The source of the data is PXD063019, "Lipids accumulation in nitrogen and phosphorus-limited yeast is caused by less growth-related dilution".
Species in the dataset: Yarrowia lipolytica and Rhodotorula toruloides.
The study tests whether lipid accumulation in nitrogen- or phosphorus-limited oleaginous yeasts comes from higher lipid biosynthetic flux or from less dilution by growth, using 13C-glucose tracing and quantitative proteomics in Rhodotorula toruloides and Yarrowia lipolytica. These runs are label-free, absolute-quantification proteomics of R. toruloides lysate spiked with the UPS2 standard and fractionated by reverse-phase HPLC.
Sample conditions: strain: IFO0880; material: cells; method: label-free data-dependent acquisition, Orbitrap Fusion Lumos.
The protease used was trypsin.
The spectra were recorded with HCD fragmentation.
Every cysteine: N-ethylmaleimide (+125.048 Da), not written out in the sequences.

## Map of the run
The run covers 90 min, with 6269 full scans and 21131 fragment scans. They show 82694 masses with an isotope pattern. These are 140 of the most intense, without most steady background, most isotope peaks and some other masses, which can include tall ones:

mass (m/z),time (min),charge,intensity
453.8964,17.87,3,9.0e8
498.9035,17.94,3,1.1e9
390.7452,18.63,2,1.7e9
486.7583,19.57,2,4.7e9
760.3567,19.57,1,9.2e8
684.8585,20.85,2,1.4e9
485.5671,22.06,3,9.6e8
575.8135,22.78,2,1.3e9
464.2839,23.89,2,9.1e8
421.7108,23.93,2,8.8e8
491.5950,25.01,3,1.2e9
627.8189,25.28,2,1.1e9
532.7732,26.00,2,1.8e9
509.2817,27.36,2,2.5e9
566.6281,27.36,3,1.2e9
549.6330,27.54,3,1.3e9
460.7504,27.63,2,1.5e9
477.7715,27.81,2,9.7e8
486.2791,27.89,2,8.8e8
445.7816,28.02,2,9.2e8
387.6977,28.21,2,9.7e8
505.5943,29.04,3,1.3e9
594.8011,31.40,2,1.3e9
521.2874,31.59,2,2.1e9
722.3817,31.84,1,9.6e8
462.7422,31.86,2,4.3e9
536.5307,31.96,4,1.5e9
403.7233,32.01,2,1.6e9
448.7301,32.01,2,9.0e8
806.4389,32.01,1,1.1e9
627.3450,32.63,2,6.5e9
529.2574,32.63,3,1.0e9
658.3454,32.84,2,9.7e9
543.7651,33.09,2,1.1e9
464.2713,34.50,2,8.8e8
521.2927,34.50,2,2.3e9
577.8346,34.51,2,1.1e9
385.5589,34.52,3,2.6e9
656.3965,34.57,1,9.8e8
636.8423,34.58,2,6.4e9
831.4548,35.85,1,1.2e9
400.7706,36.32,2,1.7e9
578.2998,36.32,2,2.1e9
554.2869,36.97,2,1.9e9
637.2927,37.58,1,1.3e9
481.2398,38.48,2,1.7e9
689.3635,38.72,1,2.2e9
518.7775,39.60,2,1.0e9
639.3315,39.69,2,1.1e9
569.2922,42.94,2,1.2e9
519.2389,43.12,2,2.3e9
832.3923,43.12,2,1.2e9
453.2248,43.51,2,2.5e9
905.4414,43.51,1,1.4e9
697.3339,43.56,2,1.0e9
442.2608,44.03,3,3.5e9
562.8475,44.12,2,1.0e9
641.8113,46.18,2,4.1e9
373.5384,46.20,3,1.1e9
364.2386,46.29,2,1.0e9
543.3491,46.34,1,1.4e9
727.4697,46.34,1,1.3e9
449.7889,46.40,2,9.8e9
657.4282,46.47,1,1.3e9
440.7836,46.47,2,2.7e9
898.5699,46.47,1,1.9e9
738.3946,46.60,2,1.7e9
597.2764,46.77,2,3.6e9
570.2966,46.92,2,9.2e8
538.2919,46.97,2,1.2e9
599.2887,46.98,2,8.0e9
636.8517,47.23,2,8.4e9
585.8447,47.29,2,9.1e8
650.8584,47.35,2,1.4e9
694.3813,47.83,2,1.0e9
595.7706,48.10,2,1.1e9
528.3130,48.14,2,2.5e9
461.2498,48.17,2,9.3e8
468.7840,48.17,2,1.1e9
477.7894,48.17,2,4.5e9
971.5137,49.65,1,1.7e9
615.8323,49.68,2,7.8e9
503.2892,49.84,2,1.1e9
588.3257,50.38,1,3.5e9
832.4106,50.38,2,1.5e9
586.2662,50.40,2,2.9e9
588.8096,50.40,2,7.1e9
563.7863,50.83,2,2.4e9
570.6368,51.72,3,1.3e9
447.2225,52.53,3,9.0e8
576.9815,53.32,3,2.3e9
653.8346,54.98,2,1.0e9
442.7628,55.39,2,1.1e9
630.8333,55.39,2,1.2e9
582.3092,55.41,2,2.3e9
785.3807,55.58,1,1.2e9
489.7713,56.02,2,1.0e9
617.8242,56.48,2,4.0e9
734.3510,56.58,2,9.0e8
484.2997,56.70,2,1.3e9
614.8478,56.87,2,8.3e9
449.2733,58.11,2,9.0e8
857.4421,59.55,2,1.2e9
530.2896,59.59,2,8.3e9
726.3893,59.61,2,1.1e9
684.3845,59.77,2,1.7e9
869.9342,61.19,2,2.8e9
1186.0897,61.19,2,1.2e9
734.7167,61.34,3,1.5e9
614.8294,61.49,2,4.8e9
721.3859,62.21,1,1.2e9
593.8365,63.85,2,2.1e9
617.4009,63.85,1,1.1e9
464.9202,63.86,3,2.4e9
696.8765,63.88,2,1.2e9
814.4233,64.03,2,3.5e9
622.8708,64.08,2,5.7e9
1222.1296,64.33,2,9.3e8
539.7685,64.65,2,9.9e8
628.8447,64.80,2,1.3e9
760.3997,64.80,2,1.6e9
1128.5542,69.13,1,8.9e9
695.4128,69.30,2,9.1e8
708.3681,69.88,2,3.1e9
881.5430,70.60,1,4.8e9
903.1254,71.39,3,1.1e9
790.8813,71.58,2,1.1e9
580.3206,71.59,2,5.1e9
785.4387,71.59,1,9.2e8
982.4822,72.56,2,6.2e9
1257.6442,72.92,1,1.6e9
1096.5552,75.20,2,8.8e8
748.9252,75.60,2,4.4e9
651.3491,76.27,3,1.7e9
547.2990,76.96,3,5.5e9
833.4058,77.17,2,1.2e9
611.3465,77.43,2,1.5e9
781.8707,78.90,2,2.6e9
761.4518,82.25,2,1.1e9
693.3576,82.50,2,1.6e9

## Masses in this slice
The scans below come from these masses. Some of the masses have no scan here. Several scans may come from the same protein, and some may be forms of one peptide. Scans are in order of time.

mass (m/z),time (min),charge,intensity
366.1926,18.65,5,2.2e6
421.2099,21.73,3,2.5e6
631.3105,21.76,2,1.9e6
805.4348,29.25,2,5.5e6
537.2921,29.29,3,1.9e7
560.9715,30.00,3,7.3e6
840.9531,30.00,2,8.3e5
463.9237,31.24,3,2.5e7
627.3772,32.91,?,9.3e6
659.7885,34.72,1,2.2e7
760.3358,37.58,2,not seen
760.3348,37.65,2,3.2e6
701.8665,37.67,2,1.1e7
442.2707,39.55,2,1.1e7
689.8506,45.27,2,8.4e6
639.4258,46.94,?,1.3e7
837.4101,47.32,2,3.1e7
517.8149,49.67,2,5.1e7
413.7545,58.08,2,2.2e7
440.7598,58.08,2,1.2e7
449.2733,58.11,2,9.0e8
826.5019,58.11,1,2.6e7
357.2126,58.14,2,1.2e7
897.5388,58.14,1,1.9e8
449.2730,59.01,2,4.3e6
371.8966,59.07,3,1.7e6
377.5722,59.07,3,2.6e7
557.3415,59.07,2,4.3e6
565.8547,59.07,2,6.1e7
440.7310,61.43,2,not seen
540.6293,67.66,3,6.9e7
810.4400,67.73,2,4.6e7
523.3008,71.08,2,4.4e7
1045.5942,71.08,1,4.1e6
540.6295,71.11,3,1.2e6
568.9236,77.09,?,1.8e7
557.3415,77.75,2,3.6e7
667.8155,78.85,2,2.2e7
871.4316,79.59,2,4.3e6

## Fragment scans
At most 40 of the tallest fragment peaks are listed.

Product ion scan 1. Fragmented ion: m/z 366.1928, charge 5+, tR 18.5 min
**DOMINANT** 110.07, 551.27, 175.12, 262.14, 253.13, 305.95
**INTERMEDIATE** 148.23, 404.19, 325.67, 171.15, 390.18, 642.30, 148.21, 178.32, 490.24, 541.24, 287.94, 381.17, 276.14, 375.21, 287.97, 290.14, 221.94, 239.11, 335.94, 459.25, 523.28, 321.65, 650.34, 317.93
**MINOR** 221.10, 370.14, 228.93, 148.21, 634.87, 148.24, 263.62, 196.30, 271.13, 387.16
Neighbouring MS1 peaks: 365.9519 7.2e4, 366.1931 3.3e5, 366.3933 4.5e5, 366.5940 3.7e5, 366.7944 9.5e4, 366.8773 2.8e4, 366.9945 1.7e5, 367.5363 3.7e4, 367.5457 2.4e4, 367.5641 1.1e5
Fragment ions: 175.12 = y_1; 290.14 = y_2; 404.19 = y_3; 541.24 = y_4; 271.13 = y_4++; 642.30 = y_5; 321.65 = y_5++; 390.18 = y_6++; 490.24 = y_8++; 551.27 = b_4; 276.14 = b_4++; 650.34 = b_5; 325.67 = b_5++; 375.21 = b_6++; 387.16 = y_3-NH3; 381.17 = y_6-H2O++; 459.25 = b_8-H2O++; 523.28 = a_4; 221.10 = internal HT-H2O; 239.11 = internal HT; 110.07 = immonium H
ID: ERQHVVVSLHTHNDR
Confidence: firm, 99%
Source protein: 2-isopropylmalate synthase (FGENESH: predicted gene_7.356, A0A0K3CHY4)

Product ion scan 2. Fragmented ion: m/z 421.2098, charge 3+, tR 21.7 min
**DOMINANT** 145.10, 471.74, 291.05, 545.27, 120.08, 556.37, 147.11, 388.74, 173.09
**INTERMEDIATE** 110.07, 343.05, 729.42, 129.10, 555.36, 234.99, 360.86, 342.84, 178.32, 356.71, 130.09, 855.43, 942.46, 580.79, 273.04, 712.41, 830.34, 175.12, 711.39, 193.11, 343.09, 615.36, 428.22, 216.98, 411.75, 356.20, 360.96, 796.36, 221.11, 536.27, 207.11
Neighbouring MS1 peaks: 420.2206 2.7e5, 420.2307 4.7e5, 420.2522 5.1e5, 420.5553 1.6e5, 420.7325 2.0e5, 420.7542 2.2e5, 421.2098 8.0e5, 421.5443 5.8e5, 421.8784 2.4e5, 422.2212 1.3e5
Fragment ions: 147.11 = y_1; 711.39 = y_6; 855.43 = y_8; 428.22 = y_8++; 942.46 = y_9; 471.74 = y_9++; 545.27 = y_10++; 580.79 = y_11++; 173.09 = b_2; 129.10 = y_1-H2O; 130.09 = y_1-NH3; 536.27 = y_10-H2O++; 145.10 = a_2; 110.07 = immonium H; 120.08 = immonium F
ID: TAFSGSHQDAIK
Confidence: firm, 99%
Source protein: 2-isopropylmalate synthase (FGENESH: predicted gene_7.356, A0A0K3CHY4)

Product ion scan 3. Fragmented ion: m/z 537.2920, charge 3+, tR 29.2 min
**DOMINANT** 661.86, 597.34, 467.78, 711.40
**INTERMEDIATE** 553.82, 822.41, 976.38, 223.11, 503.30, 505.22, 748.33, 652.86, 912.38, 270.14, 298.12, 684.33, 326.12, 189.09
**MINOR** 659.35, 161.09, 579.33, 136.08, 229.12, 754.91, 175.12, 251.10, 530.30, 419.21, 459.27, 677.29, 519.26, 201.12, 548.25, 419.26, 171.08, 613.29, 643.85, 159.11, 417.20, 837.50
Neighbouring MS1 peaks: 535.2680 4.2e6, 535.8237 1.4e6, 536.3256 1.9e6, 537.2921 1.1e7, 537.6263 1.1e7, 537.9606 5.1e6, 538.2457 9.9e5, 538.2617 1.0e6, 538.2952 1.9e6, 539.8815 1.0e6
Fragment ions: 175.12 = y_1; 837.50 = y_8; 419.26 = y_8++; 467.78 = y_9++; 503.30 = y_10++; 553.82 = y_11++; 597.34 = y_12++; 661.86 = y_13++; 711.40 = y_14++; 754.91 = y_15++; 189.09 = b_2; 417.20 = b_4; 459.27 = y_9-NH3++; 652.86 = y_13-H2O++; 171.08 = b_2-H2O; 270.14 = b_3-H2O; 161.09 = a_2; 201.12 = internal VE-CO; 229.12 = internal VE
ID: TSVESTAPPAAAPVRR
Confidence: firm, 99%
Source protein: Large ribosomal subunit protein uL4m (FGENESH: predicted gene_2.513, A0A0K3C9C1)

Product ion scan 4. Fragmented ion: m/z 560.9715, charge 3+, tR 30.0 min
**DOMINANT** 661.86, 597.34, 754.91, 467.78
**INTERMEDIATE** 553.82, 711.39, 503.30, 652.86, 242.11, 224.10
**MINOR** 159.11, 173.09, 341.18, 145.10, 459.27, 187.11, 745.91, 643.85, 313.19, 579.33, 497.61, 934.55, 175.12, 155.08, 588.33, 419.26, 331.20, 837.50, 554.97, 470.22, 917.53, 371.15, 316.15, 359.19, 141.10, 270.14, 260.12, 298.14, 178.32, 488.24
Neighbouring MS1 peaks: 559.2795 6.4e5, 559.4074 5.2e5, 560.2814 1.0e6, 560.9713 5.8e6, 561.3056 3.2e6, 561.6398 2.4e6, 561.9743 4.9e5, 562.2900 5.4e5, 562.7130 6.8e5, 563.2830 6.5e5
Relative to scan 3, the neutral mass is about 71.04 Da heavier. The peaks in common include scan 3's y_8++, y_9++, y_10++, y_11++, y_12++, y_13++, y_14++ and y_15++. Moved by the same mass: scan 3's b_2 to 260.12 (b_3 here), b_4 to 488.24 (b_5 here).
Fragment ions: 175.12 = y_1; 837.50 = y_8; 419.26 = y_8++; 934.55 = y_9; 467.78 = y_9++; 503.30 = y_10++; 553.82 = y_11++; 597.34 = y_12++; 661.86 = y_13++; 711.39 = y_14++; 754.91 = y_15++; 173.09 = b_2; 260.12 = b_3; 359.19 = b_4; 488.24 = b_5; 917.53 = y_9-NH3; 459.27 = y_9-NH3++; 588.33 = y_12-H2O++; 652.86 = y_13-H2O++; 745.91 = y_15-H2O++; 155.08 = b_2-H2O; 242.11 = b_3-H2O; 341.18 = b_4-H2O; 470.22 = b_5-H2O; 145.10 = a_2; 331.20 = a_4; 554.97 = parent-H2O+++; 159.11 = internal SV-CO; 187.11 = internal SV; 270.14 = internal TAP; 298.14 = internal SVE-H2O; 316.15 = internal SVE
ID: ATSVESTAPPAAAPVRR
Confidence: firm, 99%
Source protein: Large ribosomal subunit protein uL4m (FGENESH: predicted gene_2.513, A0A0K3C9C1)

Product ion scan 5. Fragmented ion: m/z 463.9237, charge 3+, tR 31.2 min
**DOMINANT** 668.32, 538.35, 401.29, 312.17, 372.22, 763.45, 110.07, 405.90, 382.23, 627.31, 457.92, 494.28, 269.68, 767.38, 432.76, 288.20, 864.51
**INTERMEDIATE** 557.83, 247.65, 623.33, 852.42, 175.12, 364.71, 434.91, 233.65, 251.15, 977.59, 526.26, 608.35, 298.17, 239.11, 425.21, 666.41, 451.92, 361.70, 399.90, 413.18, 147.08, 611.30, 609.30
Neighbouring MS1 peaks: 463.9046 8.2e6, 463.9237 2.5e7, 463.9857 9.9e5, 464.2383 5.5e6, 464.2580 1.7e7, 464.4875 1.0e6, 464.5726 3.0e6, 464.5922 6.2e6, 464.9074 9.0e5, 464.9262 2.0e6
Fragment ions: 175.12 = y_1; 288.20 = y_2; 401.29 = y_3; 538.35 = y_4; 269.68 = y_4++; 666.41 = y_5; 763.45 = y_6; 382.23 = y_6++; 864.51 = y_7; 432.76 = y_7++; 977.59 = y_8; 557.83 = y_9++; 372.22 = y_9+++; 608.35 = y_10++; 405.90 = y_10+++; 434.91 = y_11+++; 413.18 = b_4; 526.26 = b_5; 627.31 = b_6; 852.42 = b_8; 609.30 = b_6-H2O; 147.08 = a_2; 457.92 = parent-H2O+++; 239.11 = internal TH; 251.15 = internal HL; 110.07 = immonium H
ID: SSTHLTPQHLIR
Confidence: firm, 99%
Source protein: Domain of unknown function at the cortex 1 domain-containing protein (AAT19DRAFT_16382, A0A2T0A364)
Another precursor seems to contribute: RLSHEVGWSYR/3 at m/z 463.90, with 425.21 = y_3; 494.28 = b_4; 611.30 = y_4; 623.33 = b_5; 668.32 = y_5; 767.38 = y_6

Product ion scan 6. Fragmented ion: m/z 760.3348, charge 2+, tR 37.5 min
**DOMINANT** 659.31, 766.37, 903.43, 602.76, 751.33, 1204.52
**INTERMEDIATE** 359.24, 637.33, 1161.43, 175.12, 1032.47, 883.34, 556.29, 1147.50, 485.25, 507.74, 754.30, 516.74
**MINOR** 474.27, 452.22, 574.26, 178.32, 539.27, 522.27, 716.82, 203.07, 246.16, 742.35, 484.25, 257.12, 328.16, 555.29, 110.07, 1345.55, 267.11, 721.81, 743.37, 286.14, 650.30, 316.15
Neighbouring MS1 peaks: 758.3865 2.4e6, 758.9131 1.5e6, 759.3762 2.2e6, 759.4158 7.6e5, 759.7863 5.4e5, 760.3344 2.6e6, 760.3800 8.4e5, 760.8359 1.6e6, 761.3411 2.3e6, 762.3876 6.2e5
Fragment ions: 175.12 = y_1; 246.16 = y_2; 359.24 = y_3; 474.27 = y_4; 637.33 = y_5; 766.37 = y_6; 903.43 = y_7; 452.22 = y_7++; 1032.47 = y_8; 516.74 = y_8++; 1147.50 = y_9; 574.26 = y_9++; 1204.52 = y_10; 602.76 = y_10++; 659.31 = y_11++; 716.82 = y_12++; 203.07 = b_2; 316.15 = b_3; 754.30 = b_7; 883.34 = b_8; 1161.43 = b_10; 1345.55 = b_12; 507.74 = y_8-H2O++; 650.30 = y_11-H2O++; 751.33 = parent-H2O++; 267.11 = internal EH; 286.14 = internal DLG; 110.07 = immonium H
ID: SDLGDEHEYDLAR
Confidence: firm, 99%
Source protein: AAA domain (Dynein-related subfamily)-domain containing protein (AAT19DRAFT_9623, A0A2T0A2P8)

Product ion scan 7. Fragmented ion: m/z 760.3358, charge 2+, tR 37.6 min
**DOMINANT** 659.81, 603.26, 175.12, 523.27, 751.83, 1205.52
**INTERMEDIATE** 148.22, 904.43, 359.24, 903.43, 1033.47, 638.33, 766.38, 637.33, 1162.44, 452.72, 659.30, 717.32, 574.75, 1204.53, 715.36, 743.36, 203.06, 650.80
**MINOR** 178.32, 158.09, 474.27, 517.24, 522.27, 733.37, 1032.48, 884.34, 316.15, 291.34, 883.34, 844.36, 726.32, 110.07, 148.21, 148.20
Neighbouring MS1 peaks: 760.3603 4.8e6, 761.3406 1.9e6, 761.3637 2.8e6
The same precursor as scan 6 and at about the same time. Shared peaks include scan 6's y_3, y_4, y_5, y_6, y_7, y_8, y_10 and y_11++.
Fragment ions: 175.12 = y_1; 359.24 = y_3; 474.27 = y_4; 637.33 = y_5; 766.38 = y_6; 903.43 = y_7; 1032.48 = y_8; 1204.53 = y_10; 659.30 = y_11++; 203.06 = b_2; 316.15 = b_3; 883.34 = b_8; 158.09 = y_1-NH3; 650.80 = y_11-NH3++; 751.83 = parent-NH3++; 110.07 = immonium H
ID: SDLGDEHEYDLAR
Confidence: firm, 99%
Source protein: AAA domain (Dynein-related subfamily)-domain containing protein (AAT19DRAFT_9623, A0A2T0A2P8)

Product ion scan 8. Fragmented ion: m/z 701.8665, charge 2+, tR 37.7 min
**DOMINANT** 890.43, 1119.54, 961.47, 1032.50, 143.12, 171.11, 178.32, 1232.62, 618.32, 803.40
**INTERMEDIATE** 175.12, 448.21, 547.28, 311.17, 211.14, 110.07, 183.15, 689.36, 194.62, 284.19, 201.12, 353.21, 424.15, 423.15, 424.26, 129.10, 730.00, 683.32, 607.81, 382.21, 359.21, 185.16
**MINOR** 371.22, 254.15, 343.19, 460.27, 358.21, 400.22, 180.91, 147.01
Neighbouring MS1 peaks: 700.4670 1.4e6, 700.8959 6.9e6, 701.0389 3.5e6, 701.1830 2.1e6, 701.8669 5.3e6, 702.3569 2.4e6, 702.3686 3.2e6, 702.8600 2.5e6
Fragment ions: 175.12 = y_1; 448.21 = y_4; 547.28 = y_5; 618.32 = y_6; 689.36 = y_7; 803.40 = y_8; 890.43 = y_9; 961.47 = y_10; 1032.50 = y_11; 1119.54 = y_12; 1232.62 = y_13; 171.11 = b_2; 284.19 = b_3; 371.22 = b_4; 607.81 = y_13-H2O++; 353.21 = b_4-H2O; 143.12 = a_2; 201.12 = internal LS; 343.19 = internal LSAA
ID: AVLSAASNAAVASDR
Confidence: firm, 99%
Source protein: 2-isopropylmalate synthase (FGENESH: predicted gene_7.356, A0A0K3CHY4)

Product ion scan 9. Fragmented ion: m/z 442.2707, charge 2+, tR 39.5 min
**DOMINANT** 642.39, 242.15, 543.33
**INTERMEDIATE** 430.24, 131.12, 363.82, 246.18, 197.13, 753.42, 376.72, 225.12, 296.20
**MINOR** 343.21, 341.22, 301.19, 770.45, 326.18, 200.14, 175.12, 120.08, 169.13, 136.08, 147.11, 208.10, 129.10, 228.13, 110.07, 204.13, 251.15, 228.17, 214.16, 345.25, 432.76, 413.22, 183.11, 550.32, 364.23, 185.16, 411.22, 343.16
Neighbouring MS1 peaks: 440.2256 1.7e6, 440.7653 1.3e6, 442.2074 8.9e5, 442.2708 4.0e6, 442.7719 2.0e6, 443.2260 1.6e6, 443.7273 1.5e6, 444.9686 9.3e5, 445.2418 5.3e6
Fragment ions: 175.12 = y_1; 343.21 = y_3; 430.24 = y_4; 543.33 = y_5; 642.39 = y_6; 770.45 = y_7; 242.15 = b_2; 341.22 = b_3; 326.18 = y_3-NH3; 413.22 = y_4-NH3; 753.42 = y_7-NH3; 376.72 = y_7-H2O++; 225.12 = b_2-NH3; 214.16 = a_2; 200.14 = internal QV-CO; 228.13 = internal QV
ID: LQVLSPAR
Confidence: firm, 99%
Source protein: 2-isopropylmalate synthase (FGENESH: predicted gene_7.356, A0A0K3CHY4)

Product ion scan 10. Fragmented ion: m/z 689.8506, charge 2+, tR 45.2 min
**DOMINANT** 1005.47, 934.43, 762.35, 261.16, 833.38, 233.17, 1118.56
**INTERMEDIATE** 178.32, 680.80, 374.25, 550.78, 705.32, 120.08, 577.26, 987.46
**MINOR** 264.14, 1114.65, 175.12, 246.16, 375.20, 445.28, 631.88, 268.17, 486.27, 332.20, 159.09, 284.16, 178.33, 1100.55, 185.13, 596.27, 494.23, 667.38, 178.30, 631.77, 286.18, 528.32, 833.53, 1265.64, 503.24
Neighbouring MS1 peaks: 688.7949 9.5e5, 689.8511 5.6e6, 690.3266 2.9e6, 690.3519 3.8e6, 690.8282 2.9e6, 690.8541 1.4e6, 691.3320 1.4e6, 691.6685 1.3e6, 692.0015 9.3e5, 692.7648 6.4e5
Fragment ions: 175.12 = y_1; 246.16 = y_2; 375.20 = y_3; 577.26 = y_5; 705.32 = y_6; 762.35 = y_7; 833.38 = y_8; 934.43 = y_9; 1005.47 = y_10; 503.24 = y_10++; 1118.56 = y_11; 261.16 = b_2; 374.25 = b_3; 445.28 = b_4; 987.46 = y_10-H2O; 494.23 = y_10-H2O++; 1100.55 = y_11-H2O; 550.78 = y_11-H2O++; 528.32 = b_5-H2O; 233.17 = a_2; 185.13 = internal IA; 332.20 = internal FIA; 120.08 = immonium F
ID: LFIATAGQSDEAR
Confidence: firm, 99%
Source protein: Large ribosomal subunit protein uL4m (FGENESH: predicted gene_2.513, A0A0K3C9C1)

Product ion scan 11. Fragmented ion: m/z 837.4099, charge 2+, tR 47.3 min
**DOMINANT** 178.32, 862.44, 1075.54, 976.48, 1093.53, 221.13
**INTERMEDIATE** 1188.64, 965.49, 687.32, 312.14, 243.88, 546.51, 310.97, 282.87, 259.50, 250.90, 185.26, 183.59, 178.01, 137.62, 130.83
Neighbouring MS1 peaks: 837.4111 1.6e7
Fragment ions: 862.44 = y_7; 976.48 = y_8; 1075.54 = y_9; 1188.64 = y_10; 1093.53 = b_11-CH4SO
ID: DGNQALVNPM[Oxidation]TIEQK
Confidence: good, 90%
Source protein: 2-isopropylmalate synthase (FGENESH: predicted gene_7.356, A0A0K3CHY4)

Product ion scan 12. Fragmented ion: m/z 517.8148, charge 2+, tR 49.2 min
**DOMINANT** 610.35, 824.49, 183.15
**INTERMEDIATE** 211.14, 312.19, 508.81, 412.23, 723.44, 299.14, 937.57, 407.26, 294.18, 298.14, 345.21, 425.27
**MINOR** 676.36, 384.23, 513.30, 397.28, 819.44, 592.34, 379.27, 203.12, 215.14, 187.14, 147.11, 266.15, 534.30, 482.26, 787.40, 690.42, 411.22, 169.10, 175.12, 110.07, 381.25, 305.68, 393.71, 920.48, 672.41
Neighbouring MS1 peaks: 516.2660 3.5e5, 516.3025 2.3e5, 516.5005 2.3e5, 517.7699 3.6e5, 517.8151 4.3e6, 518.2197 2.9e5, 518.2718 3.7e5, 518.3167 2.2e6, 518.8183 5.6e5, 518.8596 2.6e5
Fragment ions: 147.11 = y_1; 345.21 = y_3; 513.30 = y_5; 610.35 = y_6; 305.68 = y_6++; 723.44 = y_7; 824.49 = y_8; 937.57 = y_9; 211.14 = b_2; 312.19 = b_3; 425.27 = b_4; 690.42 = b_7; 592.34 = y_6-H2O; 294.18 = b_3-H2O; 407.26 = b_4-H2O; 672.41 = b_7-H2O; 183.15 = a_2; 397.28 = a_4; 508.81 = parent-H2O++; 169.10 = internal PA; 187.14 = internal LT-CO; 215.14 = internal LT; 266.15 = internal PPA
ID: PLTLPPAPTK
Confidence: firm, 99%
Source protein: Large ribosomal subunit protein uL4m (FGENESH: predicted gene_2.513, A0A0K3C9C1)

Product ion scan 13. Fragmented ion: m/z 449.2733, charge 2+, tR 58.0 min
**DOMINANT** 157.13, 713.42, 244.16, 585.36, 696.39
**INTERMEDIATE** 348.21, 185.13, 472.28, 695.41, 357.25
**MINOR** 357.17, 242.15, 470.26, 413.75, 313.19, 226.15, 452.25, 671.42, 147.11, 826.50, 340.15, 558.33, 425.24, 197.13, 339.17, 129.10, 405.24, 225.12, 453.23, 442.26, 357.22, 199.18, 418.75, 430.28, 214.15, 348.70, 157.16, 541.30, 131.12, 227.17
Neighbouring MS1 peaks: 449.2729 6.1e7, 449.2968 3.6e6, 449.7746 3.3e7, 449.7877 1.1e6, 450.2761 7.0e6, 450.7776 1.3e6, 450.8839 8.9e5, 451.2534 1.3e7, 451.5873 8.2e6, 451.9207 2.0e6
Fragment ions: 147.11 = y_1; 244.16 = y_2; 357.25 = y_3; 472.28 = y_4; 585.36 = y_5; 713.42 = y_6; 357.22 = y_6++; 826.50 = y_7; 413.75 = y_7++; 185.13 = b_2; 313.19 = b_3; 541.30 = b_5; 129.10 = y_1-H2O; 226.15 = y_2-H2O; 695.41 = y_6-H2O; 696.39 = y_6-NH3; 348.21 = y_6-H2O++; 348.70 = y_6-NH3++; 405.24 = y_7-NH3++; 157.13 = a_2; 214.15 = internal LQ-CO; 242.15 = internal LQ; 357.17 = internal QLD; 470.26 = internal LQLD
ID: ALQLDLPK
Confidence: firm, 99%
Source protein: 2-isopropylmalate synthase (FGENESH: predicted gene_7.356, A0A0K3CHY4)

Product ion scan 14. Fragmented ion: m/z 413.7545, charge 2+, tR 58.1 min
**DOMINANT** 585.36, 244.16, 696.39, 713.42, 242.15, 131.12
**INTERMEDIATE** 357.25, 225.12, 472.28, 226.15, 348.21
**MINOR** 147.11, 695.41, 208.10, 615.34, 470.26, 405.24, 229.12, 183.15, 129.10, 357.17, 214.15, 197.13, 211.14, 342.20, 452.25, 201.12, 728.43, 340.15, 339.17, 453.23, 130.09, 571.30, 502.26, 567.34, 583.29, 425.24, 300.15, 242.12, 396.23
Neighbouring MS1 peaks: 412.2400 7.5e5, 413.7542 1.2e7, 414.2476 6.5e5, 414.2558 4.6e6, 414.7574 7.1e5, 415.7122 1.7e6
Against scan 13, this peptide measures about 71.04 Da lighter. Shared peaks include scan 13's y_1, y_2, y_3, y_4, y_5 and y_6. Moved by the same mass: scan 13's b_3 to 242.15 (b_2 here), b_5 to 470.26 (b_4 here).
Fragment ions: 147.11 = y_1; 244.16 = y_2; 357.25 = y_3; 472.28 = y_4; 585.36 = y_5; 713.42 = y_6; 242.15 = b_2; 470.26 = b_4; 129.10 = y_1-H2O; 130.09 = y_1-NH3; 226.15 = y_2-H2O; 695.41 = y_6-H2O; 696.39 = y_6-NH3; 348.21 = y_6-H2O++; 225.12 = b_2-NH3; 452.25 = b_4-H2O; 453.23 = b_4-NH3; 214.15 = a_2; 405.24 = parent-NH3++; 183.15 = internal LP-CO; 201.12 = internal LD-CO; 211.14 = internal LP; 229.12 = internal LD; 342.20 = internal LDL; 357.17 = internal QLD
ID: LQLDLPK
Confidence: firm, 99%
Source protein: 2-isopropylmalate synthase (FGENESH: predicted gene_7.356, A0A0K3CHY4)

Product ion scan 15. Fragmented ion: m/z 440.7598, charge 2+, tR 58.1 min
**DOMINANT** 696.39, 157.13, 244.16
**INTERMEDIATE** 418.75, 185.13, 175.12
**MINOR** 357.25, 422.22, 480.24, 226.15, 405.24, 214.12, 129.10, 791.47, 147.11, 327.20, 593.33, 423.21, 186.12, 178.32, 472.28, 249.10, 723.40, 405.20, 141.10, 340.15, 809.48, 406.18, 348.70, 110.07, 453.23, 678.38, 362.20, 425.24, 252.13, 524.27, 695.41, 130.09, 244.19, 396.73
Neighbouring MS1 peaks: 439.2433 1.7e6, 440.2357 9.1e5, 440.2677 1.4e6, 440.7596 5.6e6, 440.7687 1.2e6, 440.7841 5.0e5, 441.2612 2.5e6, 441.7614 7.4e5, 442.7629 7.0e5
Relative to scan 13, this peptide measures about 17.03 Da lighter. Recurring here: scan 13's b_2, y_1, y_2, y_3 and y_4. Shifted by that mass, divided by the ion's charge: scan 13's b_5 to 524.27, y_6 to 696.39, y_6++ to 348.70, y_7 to 809.48, y_7++ to 405.24.
Fragment ions: 147.11 = y_1; 244.16 = y_2; 357.25 = y_3; 472.28 = y_4; 696.39 = y_6; 348.70 = y_6++; 809.48 = y_7; 405.24 = y_7++; 185.13 = b_2; 524.27 = b_5; 129.10 = y_1-H2O; 130.09 = y_1-NH3; 226.15 = y_2-H2O; 678.38 = y_6-H2O; 791.47 = y_7-H2O; 396.73 = y_7-NH3++; 157.13 = a_2; 340.15 = internal Q[Ammonia-loss]LD; 453.23 = internal LQ[Ammonia-loss]LD
ID: ALQ[Ammonia-loss]LDLPK
Confidence: fair, 70%
Source protein: 2-isopropylmalate synthase (FGENESH: predicted gene_7.356, A0A0K3CHY4), if the peptide is right

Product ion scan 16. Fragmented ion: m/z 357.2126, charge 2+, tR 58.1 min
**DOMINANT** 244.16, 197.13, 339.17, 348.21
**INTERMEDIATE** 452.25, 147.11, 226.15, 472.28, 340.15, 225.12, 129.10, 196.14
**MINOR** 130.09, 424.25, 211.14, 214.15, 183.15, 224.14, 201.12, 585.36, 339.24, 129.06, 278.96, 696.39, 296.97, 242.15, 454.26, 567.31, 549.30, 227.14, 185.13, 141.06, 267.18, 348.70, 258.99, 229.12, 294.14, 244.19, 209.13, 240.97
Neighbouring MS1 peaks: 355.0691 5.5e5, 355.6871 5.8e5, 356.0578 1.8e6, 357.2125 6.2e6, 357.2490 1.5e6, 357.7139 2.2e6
Fragment ions: 147.11 = y_1; 244.16 = y_2; 472.28 = y_4; 585.36 = y_5; 129.06 = b_2; 242.15 = b_3; 567.31 = b_6; 129.10 = y_1-H2O; 130.09 = y_1-NH3; 226.15 = y_2-H2O; 227.14 = y_2-NH3; 454.26 = y_4-H2O; 224.14 = b_3-H2O; 452.25 = b_5-H2O; 549.30 = b_6-H2O; 214.15 = a_3; 348.21 = parent-H2O++; 348.70 = parent-NH3++; 197.13 = internal VP; 201.12 = internal EV-CO; 229.12 = internal EV
ID: AGLEVPK
Confidence: speculative, 25%
Source protein: Large ribosomal subunit protein uL4m (FGENESH: predicted gene_2.513, A0A0K3C9C1), if the peptide is right

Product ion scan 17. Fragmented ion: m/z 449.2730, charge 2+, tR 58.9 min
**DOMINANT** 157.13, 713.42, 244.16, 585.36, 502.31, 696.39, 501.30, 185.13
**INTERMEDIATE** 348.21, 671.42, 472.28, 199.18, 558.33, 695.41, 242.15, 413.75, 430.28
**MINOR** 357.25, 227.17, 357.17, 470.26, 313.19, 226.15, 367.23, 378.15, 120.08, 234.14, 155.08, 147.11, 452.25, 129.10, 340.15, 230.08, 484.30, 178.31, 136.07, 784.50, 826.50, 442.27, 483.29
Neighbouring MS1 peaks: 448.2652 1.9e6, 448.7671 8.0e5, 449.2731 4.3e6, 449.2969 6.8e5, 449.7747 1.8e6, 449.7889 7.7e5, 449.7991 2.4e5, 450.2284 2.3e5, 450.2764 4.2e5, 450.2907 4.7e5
The same precursor as scan 13. Shared peaks include that scan's y_1, y_2, y_3, y_4, y_5, y_6, y_7 and y_7++.
Fragment ions: 147.11 = y_1; 244.16 = y_2; 357.25 = y_3; 472.28 = y_4; 585.36 = y_5; 713.42 = y_6; 826.50 = y_7; 413.75 = y_7++; 185.13 = b_2; 313.19 = b_3; 129.10 = y_1-H2O; 226.15 = y_2-H2O; 695.41 = y_6-H2O; 696.39 = y_6-NH3; 348.21 = y_6-H2O++; 157.13 = a_2; 242.15 = internal LQ; 357.17 = internal QLD; 470.26 = internal LQLD
ID: ALQLDLPK
Confidence: firm, 99%
Source protein: 2-isopropylmalate synthase (FGENESH: predicted gene_7.356, A0A0K3CHY4)

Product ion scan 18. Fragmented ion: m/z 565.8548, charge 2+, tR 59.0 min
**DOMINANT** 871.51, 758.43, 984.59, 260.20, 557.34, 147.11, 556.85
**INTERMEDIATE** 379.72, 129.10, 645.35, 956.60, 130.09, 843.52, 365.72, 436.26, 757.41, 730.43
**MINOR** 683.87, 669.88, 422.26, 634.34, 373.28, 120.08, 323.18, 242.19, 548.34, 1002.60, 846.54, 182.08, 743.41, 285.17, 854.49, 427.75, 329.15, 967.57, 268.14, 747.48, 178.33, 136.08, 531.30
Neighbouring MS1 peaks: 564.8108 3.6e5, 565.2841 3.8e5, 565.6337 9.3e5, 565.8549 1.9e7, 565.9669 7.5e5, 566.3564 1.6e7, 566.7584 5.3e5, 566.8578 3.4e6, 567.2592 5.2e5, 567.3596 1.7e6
Fragment ions: 147.11 = y_1; 260.20 = y_2; 373.28 = y_3; 747.48 = y_6; 846.54 = y_7; 285.17 = b_2; 531.30 = b_4; 645.35 = b_5; 323.18 = b_5++; 758.43 = b_6; 379.72 = b_6++; 871.51 = b_7; 436.26 = b_7++; 984.59 = b_8; 129.10 = y_1-H2O; 130.09 = y_1-NH3; 242.19 = y_2-H2O; 268.14 = b_2-NH3; 854.49 = b_7-NH3; 427.75 = b_7-NH3++; 967.57 = b_8-NH3; 730.43 = a_6; 843.52 = a_7; 956.60 = a_8; 556.85 = parent-H2O++; 557.34 = parent-NH3++; 120.08 = immonium F
ID: QRVFNLLLK
Confidence: firm, 99%
Source protein: 2-isopropylmalate synthase (FGENESH: predicted gene_7.356, A0A0K3CHY4)

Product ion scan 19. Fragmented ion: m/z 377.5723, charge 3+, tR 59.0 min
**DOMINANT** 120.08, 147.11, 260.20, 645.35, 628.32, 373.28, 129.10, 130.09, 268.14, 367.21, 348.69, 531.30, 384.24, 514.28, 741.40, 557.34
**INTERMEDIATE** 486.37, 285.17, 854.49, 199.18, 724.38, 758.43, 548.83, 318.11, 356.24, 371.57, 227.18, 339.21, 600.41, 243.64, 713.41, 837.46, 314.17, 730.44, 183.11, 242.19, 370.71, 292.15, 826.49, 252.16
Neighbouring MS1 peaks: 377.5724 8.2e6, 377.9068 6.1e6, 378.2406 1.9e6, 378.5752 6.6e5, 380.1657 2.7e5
Same neutral mass as scan 18, in a different charge state and at about the same time. Shared peaks include that scan's b_2, b_4, b_5, b_6, y_1, y_2 and y_3.
Fragment ions: 147.11 = y_1; 260.20 = y_2; 373.28 = y_3; 486.37 = y_4; 600.41 = y_5; 285.17 = b_2; 384.24 = b_3; 531.30 = b_4; 645.35 = b_5; 758.43 = b_6; 129.10 = y_1-H2O; 130.09 = y_1-NH3; 242.19 = y_2-H2O; 268.14 = b_2-NH3; 367.21 = b_3-NH3; 514.28 = b_4-NH3; 628.32 = b_5-NH3; 314.17 = b_5-H2O++; 741.40 = b_6-NH3; 370.71 = b_6-H2O++; 854.49 = b_7-NH3; 356.24 = a_3; 730.44 = a_6; 371.57 = parent-H2O+++; 199.18 = internal LL-CO; 227.18 = internal LL; 120.08 = immonium F
ID: QRVFNLLLK
Confidence: firm, 99%
Source protein: 2-isopropylmalate synthase (FGENESH: predicted gene_7.356, A0A0K3CHY4)

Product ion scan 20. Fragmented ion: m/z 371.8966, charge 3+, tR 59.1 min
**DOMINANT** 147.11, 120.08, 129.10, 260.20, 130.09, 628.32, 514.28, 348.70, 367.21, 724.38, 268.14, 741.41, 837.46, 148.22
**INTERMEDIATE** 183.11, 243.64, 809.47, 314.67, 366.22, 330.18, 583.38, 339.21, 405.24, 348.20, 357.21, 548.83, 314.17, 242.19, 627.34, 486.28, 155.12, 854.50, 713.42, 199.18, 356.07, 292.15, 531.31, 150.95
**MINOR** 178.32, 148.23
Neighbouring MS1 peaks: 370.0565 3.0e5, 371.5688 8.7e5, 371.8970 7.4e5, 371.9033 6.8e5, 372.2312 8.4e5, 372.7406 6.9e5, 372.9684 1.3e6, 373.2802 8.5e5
Relative to scan 18, the neutral mass is about 17.03 Da lighter. Shared peaks include that scan's y_1 and y_2. Shifted by that mass, divided by the ion's charge: scan 18's b_2 to 268.14, b_4 to 514.28, b_5 to 628.32, b_5++ to 314.67, b_6 to 741.41.
Fragment ions: 147.11 = y_1; 260.20 = y_2; 268.14 = b_2; 367.21 = b_3; 514.28 = b_4; 628.32 = b_5; 314.67 = b_5++; 741.41 = b_6; 854.50 = b_7; 129.10 = y_1-H2O; 130.09 = y_1-NH3; 242.19 = y_2-H2O; 583.38 = y_5-NH3; 724.38 = b_6-NH3; 837.46 = b_7-NH3; 339.21 = a_3; 486.28 = a_4; 366.22 = parent-NH3+++; 120.08 = immonium F
ID: [Gln->pyro-Glu]-QRVFNLLLK
Confidence: firm, 99%
Source protein: 2-isopropylmalate synthase (FGENESH: predicted gene_7.356, A0A0K3CHY4)

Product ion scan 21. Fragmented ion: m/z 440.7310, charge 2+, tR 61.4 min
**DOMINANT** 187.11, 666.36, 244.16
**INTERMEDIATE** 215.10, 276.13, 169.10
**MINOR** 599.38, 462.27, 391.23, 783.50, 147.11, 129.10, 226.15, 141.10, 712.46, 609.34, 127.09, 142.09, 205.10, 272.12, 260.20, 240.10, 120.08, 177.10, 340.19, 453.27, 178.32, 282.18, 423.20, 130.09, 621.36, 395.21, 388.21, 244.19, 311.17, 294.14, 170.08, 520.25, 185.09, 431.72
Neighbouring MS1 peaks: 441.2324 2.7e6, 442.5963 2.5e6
Fragment ions: 147.11 = y_1; 244.16 = y_2; 391.23 = y_3; 462.27 = y_4; 609.34 = y_5; 666.36 = y_6; 215.10 = b_2; 272.12 = b_3; 129.10 = y_1-H2O; 130.09 = y_1-NH3; 226.15 = y_2-H2O; 187.11 = a_2; 177.10 = internal GF-CO; 205.10 = internal GF; 276.13 = internal GFA; 423.20 = internal GFAF; 120.08 = immonium F
ID: DVGFAFPK
Confidence: firm, 99%
Source protein: Cdk-related kinase 1 (FGENESH: predicted gene_9.440, A0A0K3CJW7)

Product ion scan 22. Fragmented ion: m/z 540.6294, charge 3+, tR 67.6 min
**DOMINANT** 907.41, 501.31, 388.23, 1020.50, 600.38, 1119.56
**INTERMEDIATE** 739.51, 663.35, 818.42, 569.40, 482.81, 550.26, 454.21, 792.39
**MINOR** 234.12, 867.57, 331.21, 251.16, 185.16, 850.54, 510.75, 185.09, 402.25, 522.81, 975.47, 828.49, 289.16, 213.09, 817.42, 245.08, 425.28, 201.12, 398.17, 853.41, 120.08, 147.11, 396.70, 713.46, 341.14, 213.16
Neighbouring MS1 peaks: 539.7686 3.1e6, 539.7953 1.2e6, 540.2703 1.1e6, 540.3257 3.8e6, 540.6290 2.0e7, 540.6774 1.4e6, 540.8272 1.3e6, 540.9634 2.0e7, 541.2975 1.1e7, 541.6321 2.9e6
Fragment ions: 331.21 = y_3; 388.23 = y_4; 501.31 = y_5; 251.16 = y_5++; 600.38 = y_6; 713.46 = y_7; 828.49 = y_8; 550.26 = b_4; 663.35 = b_5; 792.39 = b_6; 396.70 = b_6++; 907.41 = b_7; 454.21 = b_7++; 1020.50 = b_8; 510.75 = b_8++; 1119.56 = b_9; 185.16 = internal IV-CO; 213.16 = internal IV; 245.08 = internal ED
ID: RYTEIEDIVIGGRV
Confidence: firm, 99%
Source protein: 2-isopropylmalate synthase (FGENESH: predicted gene_7.356, A0A0K3CHY4)
Another precursor seems to contribute: DPQGLPVLIK/2 at m/z 540.33, with 147.11 = y_1; 213.09 = b_2; 341.14 = b_3; 398.17 = b_4; 569.40 = y_5; 739.51 = y_7; 867.57 = y_8

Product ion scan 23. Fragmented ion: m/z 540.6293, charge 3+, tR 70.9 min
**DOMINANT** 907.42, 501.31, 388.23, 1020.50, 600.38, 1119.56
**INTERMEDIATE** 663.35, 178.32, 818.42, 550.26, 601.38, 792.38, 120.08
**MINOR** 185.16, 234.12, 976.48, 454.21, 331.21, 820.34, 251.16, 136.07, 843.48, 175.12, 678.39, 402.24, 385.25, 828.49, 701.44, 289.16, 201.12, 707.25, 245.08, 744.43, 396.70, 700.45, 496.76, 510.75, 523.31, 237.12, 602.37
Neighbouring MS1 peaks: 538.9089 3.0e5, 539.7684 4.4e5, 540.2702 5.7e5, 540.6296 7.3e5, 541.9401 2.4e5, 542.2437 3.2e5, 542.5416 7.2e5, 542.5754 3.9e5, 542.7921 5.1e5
Same precursor as scan 22, but 3 min later. The peaks in common include scan 22's b_8++, b_9, y_3, y_4, y_5, y_5++, y_6 and y_8.
Fragment ions: 331.21 = y_3; 388.23 = y_4; 501.31 = y_5; 251.16 = y_5++; 600.38 = y_6; 828.49 = y_8; 550.26 = b_4; 663.35 = b_5; 792.38 = b_6; 396.70 = b_6++; 907.42 = b_7; 454.21 = b_7++; 1020.50 = b_8; 510.75 = b_8++; 1119.56 = b_9; 245.08 = internal ED; 136.07 = immonium Y
ID: RYTEIEDIVIGGRV
Confidence: firm, 99%
Source protein: 2-isopropylmalate synthase (FGENESH: predicted gene_7.356, A0A0K3CHY4)

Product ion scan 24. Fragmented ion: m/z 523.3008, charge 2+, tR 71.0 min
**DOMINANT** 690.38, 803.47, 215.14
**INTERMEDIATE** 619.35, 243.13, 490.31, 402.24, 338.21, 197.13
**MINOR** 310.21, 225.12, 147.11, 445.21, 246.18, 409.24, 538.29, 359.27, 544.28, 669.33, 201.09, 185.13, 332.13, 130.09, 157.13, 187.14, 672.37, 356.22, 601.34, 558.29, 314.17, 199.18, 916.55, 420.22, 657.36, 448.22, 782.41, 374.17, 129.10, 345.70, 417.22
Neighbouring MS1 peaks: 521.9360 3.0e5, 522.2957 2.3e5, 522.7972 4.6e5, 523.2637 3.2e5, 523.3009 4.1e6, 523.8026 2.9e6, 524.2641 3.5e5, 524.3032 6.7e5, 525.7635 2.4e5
Fragment ions: 147.11 = y_1; 246.18 = y_2; 359.27 = y_3; 490.31 = y_4; 619.35 = y_5; 690.38 = y_6; 345.70 = y_6++; 803.47 = y_7; 402.24 = y_7++; 916.55 = y_8; 243.13 = b_2; 356.22 = b_3; 129.10 = y_1-H2O; 130.09 = y_1-NH3; 601.34 = y_5-H2O; 672.37 = y_6-H2O; 225.12 = b_2-H2O; 338.21 = b_3-H2O; 409.24 = b_4-H2O; 538.29 = b_5-H2O; 669.33 = b_6-H2O; 782.41 = b_7-H2O; 215.14 = a_2; 157.13 = internal IA-CO; 185.13 = internal IA; 201.09 = internal AE; 314.17 = internal IAE; 332.13 = internal AEM; 374.17 = internal EML; 445.21 = internal IAEM
ID: ELIAEMLVK
Confidence: firm, 99%
Source protein: RHTO0S15e00144g1_1 (RHTO0S_15e00144g, A0A061BIE3)

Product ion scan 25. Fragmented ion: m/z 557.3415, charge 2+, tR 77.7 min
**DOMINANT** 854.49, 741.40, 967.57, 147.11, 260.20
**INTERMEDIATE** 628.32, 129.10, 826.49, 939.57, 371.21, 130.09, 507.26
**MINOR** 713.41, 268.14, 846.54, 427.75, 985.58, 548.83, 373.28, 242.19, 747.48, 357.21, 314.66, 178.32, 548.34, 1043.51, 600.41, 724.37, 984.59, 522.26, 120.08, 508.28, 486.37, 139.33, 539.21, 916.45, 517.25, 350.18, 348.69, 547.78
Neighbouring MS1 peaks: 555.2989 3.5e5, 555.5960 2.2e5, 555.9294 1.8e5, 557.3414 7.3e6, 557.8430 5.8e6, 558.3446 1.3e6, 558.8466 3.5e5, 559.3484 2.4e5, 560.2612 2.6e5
Same neutral mass as scan 20, in a different charge state, but 19 min later. Recurring here: scan 20's b_2, b_5, b_5++, b_6, b_7, y_1 and y_2.
Fragment ions: 147.11 = y_1; 260.20 = y_2; 373.28 = y_3; 486.37 = y_4; 600.41 = y_5; 747.48 = y_6; 846.54 = y_7; 268.14 = b_2; 628.32 = b_5; 314.66 = b_5++; 741.40 = b_6; 371.21 = b_6++; 854.49 = b_7; 427.75 = b_7++; 967.57 = b_8; 129.10 = y_1-H2O; 130.09 = y_1-NH3; 242.19 = y_2-H2O; 350.18 = b_3-NH3; 724.37 = b_6-NH3; 713.41 = a_6; 826.49 = a_7; 939.57 = a_8; 548.34 = parent-H2O++; 548.83 = parent-NH3++; 120.08 = immonium F
ID: [Gln->pyro-Glu]-QRVFNLLLK
Confidence: firm, 99%
Source protein: 2-isopropylmalate synthase (FGENESH: predicted gene_7.356, A0A0K3CHY4)

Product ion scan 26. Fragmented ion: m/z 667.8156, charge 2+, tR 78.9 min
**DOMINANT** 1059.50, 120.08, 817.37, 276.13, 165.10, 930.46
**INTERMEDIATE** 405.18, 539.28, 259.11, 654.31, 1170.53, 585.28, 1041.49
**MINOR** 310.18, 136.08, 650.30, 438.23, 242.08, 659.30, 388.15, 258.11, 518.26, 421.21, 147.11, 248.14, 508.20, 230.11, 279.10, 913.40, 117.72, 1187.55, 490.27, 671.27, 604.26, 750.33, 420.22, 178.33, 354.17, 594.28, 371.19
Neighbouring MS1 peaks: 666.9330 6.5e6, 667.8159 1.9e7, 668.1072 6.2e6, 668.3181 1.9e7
Fragment ions: no assignments
ID: no confident match

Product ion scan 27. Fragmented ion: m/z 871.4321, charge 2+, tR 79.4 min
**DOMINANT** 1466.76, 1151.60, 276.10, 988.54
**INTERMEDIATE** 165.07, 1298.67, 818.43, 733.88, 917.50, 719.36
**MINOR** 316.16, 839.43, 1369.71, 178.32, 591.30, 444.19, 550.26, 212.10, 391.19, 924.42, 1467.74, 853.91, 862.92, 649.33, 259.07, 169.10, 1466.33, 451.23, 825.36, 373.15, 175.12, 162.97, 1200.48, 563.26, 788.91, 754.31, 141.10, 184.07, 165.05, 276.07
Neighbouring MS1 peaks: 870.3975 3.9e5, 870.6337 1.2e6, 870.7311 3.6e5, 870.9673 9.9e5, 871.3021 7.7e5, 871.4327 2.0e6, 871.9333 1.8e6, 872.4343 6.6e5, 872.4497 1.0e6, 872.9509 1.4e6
Fragment ions: 175.12 = y_1; 391.19 = y_3; 591.30 = y_5; 719.36 = y_6; 818.43 = y_7; 917.50 = y_8; 988.54 = y_9; 1151.60 = y_10; 1298.67 = y_11; 1369.71 = y_12; 1466.76 = y_13; 733.88 = y_13++; 276.10 = b_2; 373.15 = b_3; 444.19 = b_4; 754.31 = b_6; 825.36 = b_7; 924.42 = b_8; 788.91 = y_14-H2O++; 212.10 = b_2-CH4SO; 259.07 = b_2-NH3; 839.43 = parent-CH4SO++; 862.92 = parent-NH3++; 141.10 = internal PA-CO; 169.10 = internal PA; 316.16 = internal PAF; 550.26 = internal PAFYA; 649.33 = internal PAFYAV
ID: M[Oxidation]QPAFYAVVQSISER
Confidence: firm, 99%
Source protein: 2-isopropylmalate synthase (FGENESH: predicted gene_7.356, A0A0K3CHY4)

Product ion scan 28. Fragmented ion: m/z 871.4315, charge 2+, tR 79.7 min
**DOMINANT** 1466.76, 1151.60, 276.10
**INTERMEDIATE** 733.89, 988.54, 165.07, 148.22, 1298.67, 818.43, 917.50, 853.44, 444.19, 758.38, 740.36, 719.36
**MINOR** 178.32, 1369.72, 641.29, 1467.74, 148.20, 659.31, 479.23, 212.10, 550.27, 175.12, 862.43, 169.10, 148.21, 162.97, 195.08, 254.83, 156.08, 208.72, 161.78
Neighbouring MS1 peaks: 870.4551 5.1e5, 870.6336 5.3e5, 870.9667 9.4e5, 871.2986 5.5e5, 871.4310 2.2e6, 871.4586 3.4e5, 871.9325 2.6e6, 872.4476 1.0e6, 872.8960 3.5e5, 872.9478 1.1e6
Same precursor as scan 27 and at about the same time. Recurring here: scan 27's y_7, y_8, y_9, y_10, y_11, y_12, y_13 and y_13++.
Fragment ions: 175.12 = y_1; 719.36 = y_6; 818.43 = y_7; 917.50 = y_8; 988.54 = y_9; 1151.60 = y_10; 1298.67 = y_11; 1369.72 = y_12; 1466.76 = y_13; 733.89 = y_13++; 276.10 = b_2; 444.19 = b_4; 212.10 = b_2-CH4SO; 862.43 = parent-H2O++; 169.10 = internal PA; 479.23 = internal PAFY
ID: M[Oxidation]QPAFYAVVQSISER
Confidence: firm, 99%
Source protein: 2-isopropylmalate synthase (FGENESH: predicted gene_7.356, A0A0K3CHY4)

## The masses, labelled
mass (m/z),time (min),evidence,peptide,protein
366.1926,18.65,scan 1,ERQHVVVSLHTHNDR,2-isopropylmalate synthase (A0A0K3CHY4)
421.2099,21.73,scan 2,TAFSGSHQDAIK,2-isopropylmalate synthase (A0A0K3CHY4)
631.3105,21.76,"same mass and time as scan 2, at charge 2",TAFSGSHQDAIK,2-isopropylmalate synthase (A0A0K3CHY4)
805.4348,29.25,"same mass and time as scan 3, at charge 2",TSVESTAPPAAAPVRR,Large ribosomal subunit protein uL4m (A0A0K3C9C1)
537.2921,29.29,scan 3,TSVESTAPPAAAPVRR,Large ribosomal subunit protein uL4m (A0A0K3C9C1)
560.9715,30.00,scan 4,ATSVESTAPPAAAPVRR,Large ribosomal subunit protein uL4m (A0A0K3C9C1)
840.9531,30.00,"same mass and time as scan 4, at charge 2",ATSVESTAPPAAAPVRR,Large ribosomal subunit protein uL4m (A0A0K3C9C1)
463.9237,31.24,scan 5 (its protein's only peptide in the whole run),SSTHLTPQHLIR,Domain of unknown function at the cortex 1 domain-containing protein (A0A2T0A364) (rests on one peptide)
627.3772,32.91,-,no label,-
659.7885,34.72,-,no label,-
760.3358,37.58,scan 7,SDLGDEHEYDLAR,AAA domain (Dynein-related subfamily)-domain containing protein (A0A2T0A2P8)
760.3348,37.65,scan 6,SDLGDEHEYDLAR,AAA domain (Dynein-related subfamily)-domain containing protein (A0A2T0A2P8)
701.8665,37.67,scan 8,AVLSAASNAAVASDR,2-isopropylmalate synthase (A0A0K3CHY4)
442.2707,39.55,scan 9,LQVLSPAR,2-isopropylmalate synthase (A0A0K3CHY4)
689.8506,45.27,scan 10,LFIATAGQSDEAR,Large ribosomal subunit protein uL4m (A0A0K3C9C1)
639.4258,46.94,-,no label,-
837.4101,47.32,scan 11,DGNQALVNPM[Oxidation]TIEQK,2-isopropylmalate synthase (A0A0K3CHY4)
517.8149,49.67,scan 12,PLTLPPAPTK,Large ribosomal subunit protein uL4m (A0A0K3C9C1)
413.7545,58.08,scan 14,LQLDLPK,2-isopropylmalate synthase (A0A0K3CHY4)
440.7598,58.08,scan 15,ALQ[Ammonia-loss]LDLPK (uncertain),"2-isopropylmalate synthase (A0A0K3CHY4), if the peptide is right"
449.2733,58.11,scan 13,ALQLDLPK,2-isopropylmalate synthase (A0A0K3CHY4)
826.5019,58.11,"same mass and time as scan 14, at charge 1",LQLDLPK,2-isopropylmalate synthase (A0A0K3CHY4)
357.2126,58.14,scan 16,AGLEVPK (only a guess),"Large ribosomal subunit protein uL4m (A0A0K3C9C1), if the peptide is right"
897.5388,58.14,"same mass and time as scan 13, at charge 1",ALQLDLPK,2-isopropylmalate synthase (A0A0K3CHY4)
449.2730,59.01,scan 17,ALQLDLPK,2-isopropylmalate synthase (A0A0K3CHY4)
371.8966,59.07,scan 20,[Gln->pyro-Glu]-QRVFNLLLK,2-isopropylmalate synthase (A0A0K3CHY4)
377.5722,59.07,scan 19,QRVFNLLLK,2-isopropylmalate synthase (A0A0K3CHY4)
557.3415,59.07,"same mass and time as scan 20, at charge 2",[Gln->pyro-Glu]-QRVFNLLLK,2-isopropylmalate synthase (A0A0K3CHY4)
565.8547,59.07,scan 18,QRVFNLLLK,2-isopropylmalate synthase (A0A0K3CHY4)
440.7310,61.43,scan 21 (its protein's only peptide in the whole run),DVGFAFPK,Cdk-related kinase 1 (A0A0K3CJW7) (rests on one peptide)
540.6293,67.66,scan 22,RYTEIEDIVIGGRV,2-isopropylmalate synthase (A0A0K3CHY4)
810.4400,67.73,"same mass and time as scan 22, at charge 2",RYTEIEDIVIGGRV,2-isopropylmalate synthase (A0A0K3CHY4)
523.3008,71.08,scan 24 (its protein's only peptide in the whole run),ELIAEMLVK,RHTO0S15e00144g1_1 (A0A061BIE3) (rests on one peptide)
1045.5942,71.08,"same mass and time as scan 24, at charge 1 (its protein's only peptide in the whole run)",ELIAEMLVK,RHTO0S15e00144g1_1 (A0A061BIE3) (rests on one peptide)
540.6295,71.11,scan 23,RYTEIEDIVIGGRV,2-isopropylmalate synthase (A0A0K3CHY4)
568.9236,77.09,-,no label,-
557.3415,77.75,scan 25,[Gln->pyro-Glu]-QRVFNLLLK,2-isopropylmalate synthase (A0A0K3CHY4)
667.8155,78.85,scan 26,no label,-
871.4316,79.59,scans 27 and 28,M[Oxidation]QPAFYAVVQSISER,2-isopropylmalate synthase (A0A0K3CHY4)

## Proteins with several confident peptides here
- Scans 1, 2, 8, 9, 11, 13, 14, 17, 18, 19, 20, 22, 23, 25, 27 and 28: 10 peptides of 2-isopropylmalate synthase (FGENESH: predicted gene_7.356, A0A0K3CHY4). These scans cover residues 67-90, 126-133, 270-284, 367-378, 430-437, 439-453 and 586-614 of its 614 residues. Scan 15 may belong here too.
- Scans 3, 4, 10 and 12: 4 peptides of Large ribosomal subunit protein uL4m (FGENESH: predicted gene_2.513, A0A0K3C9C1). These scans cover residues 24-40, 52-61 and 233-245 of its 342 residues. Scan 16 may belong here too.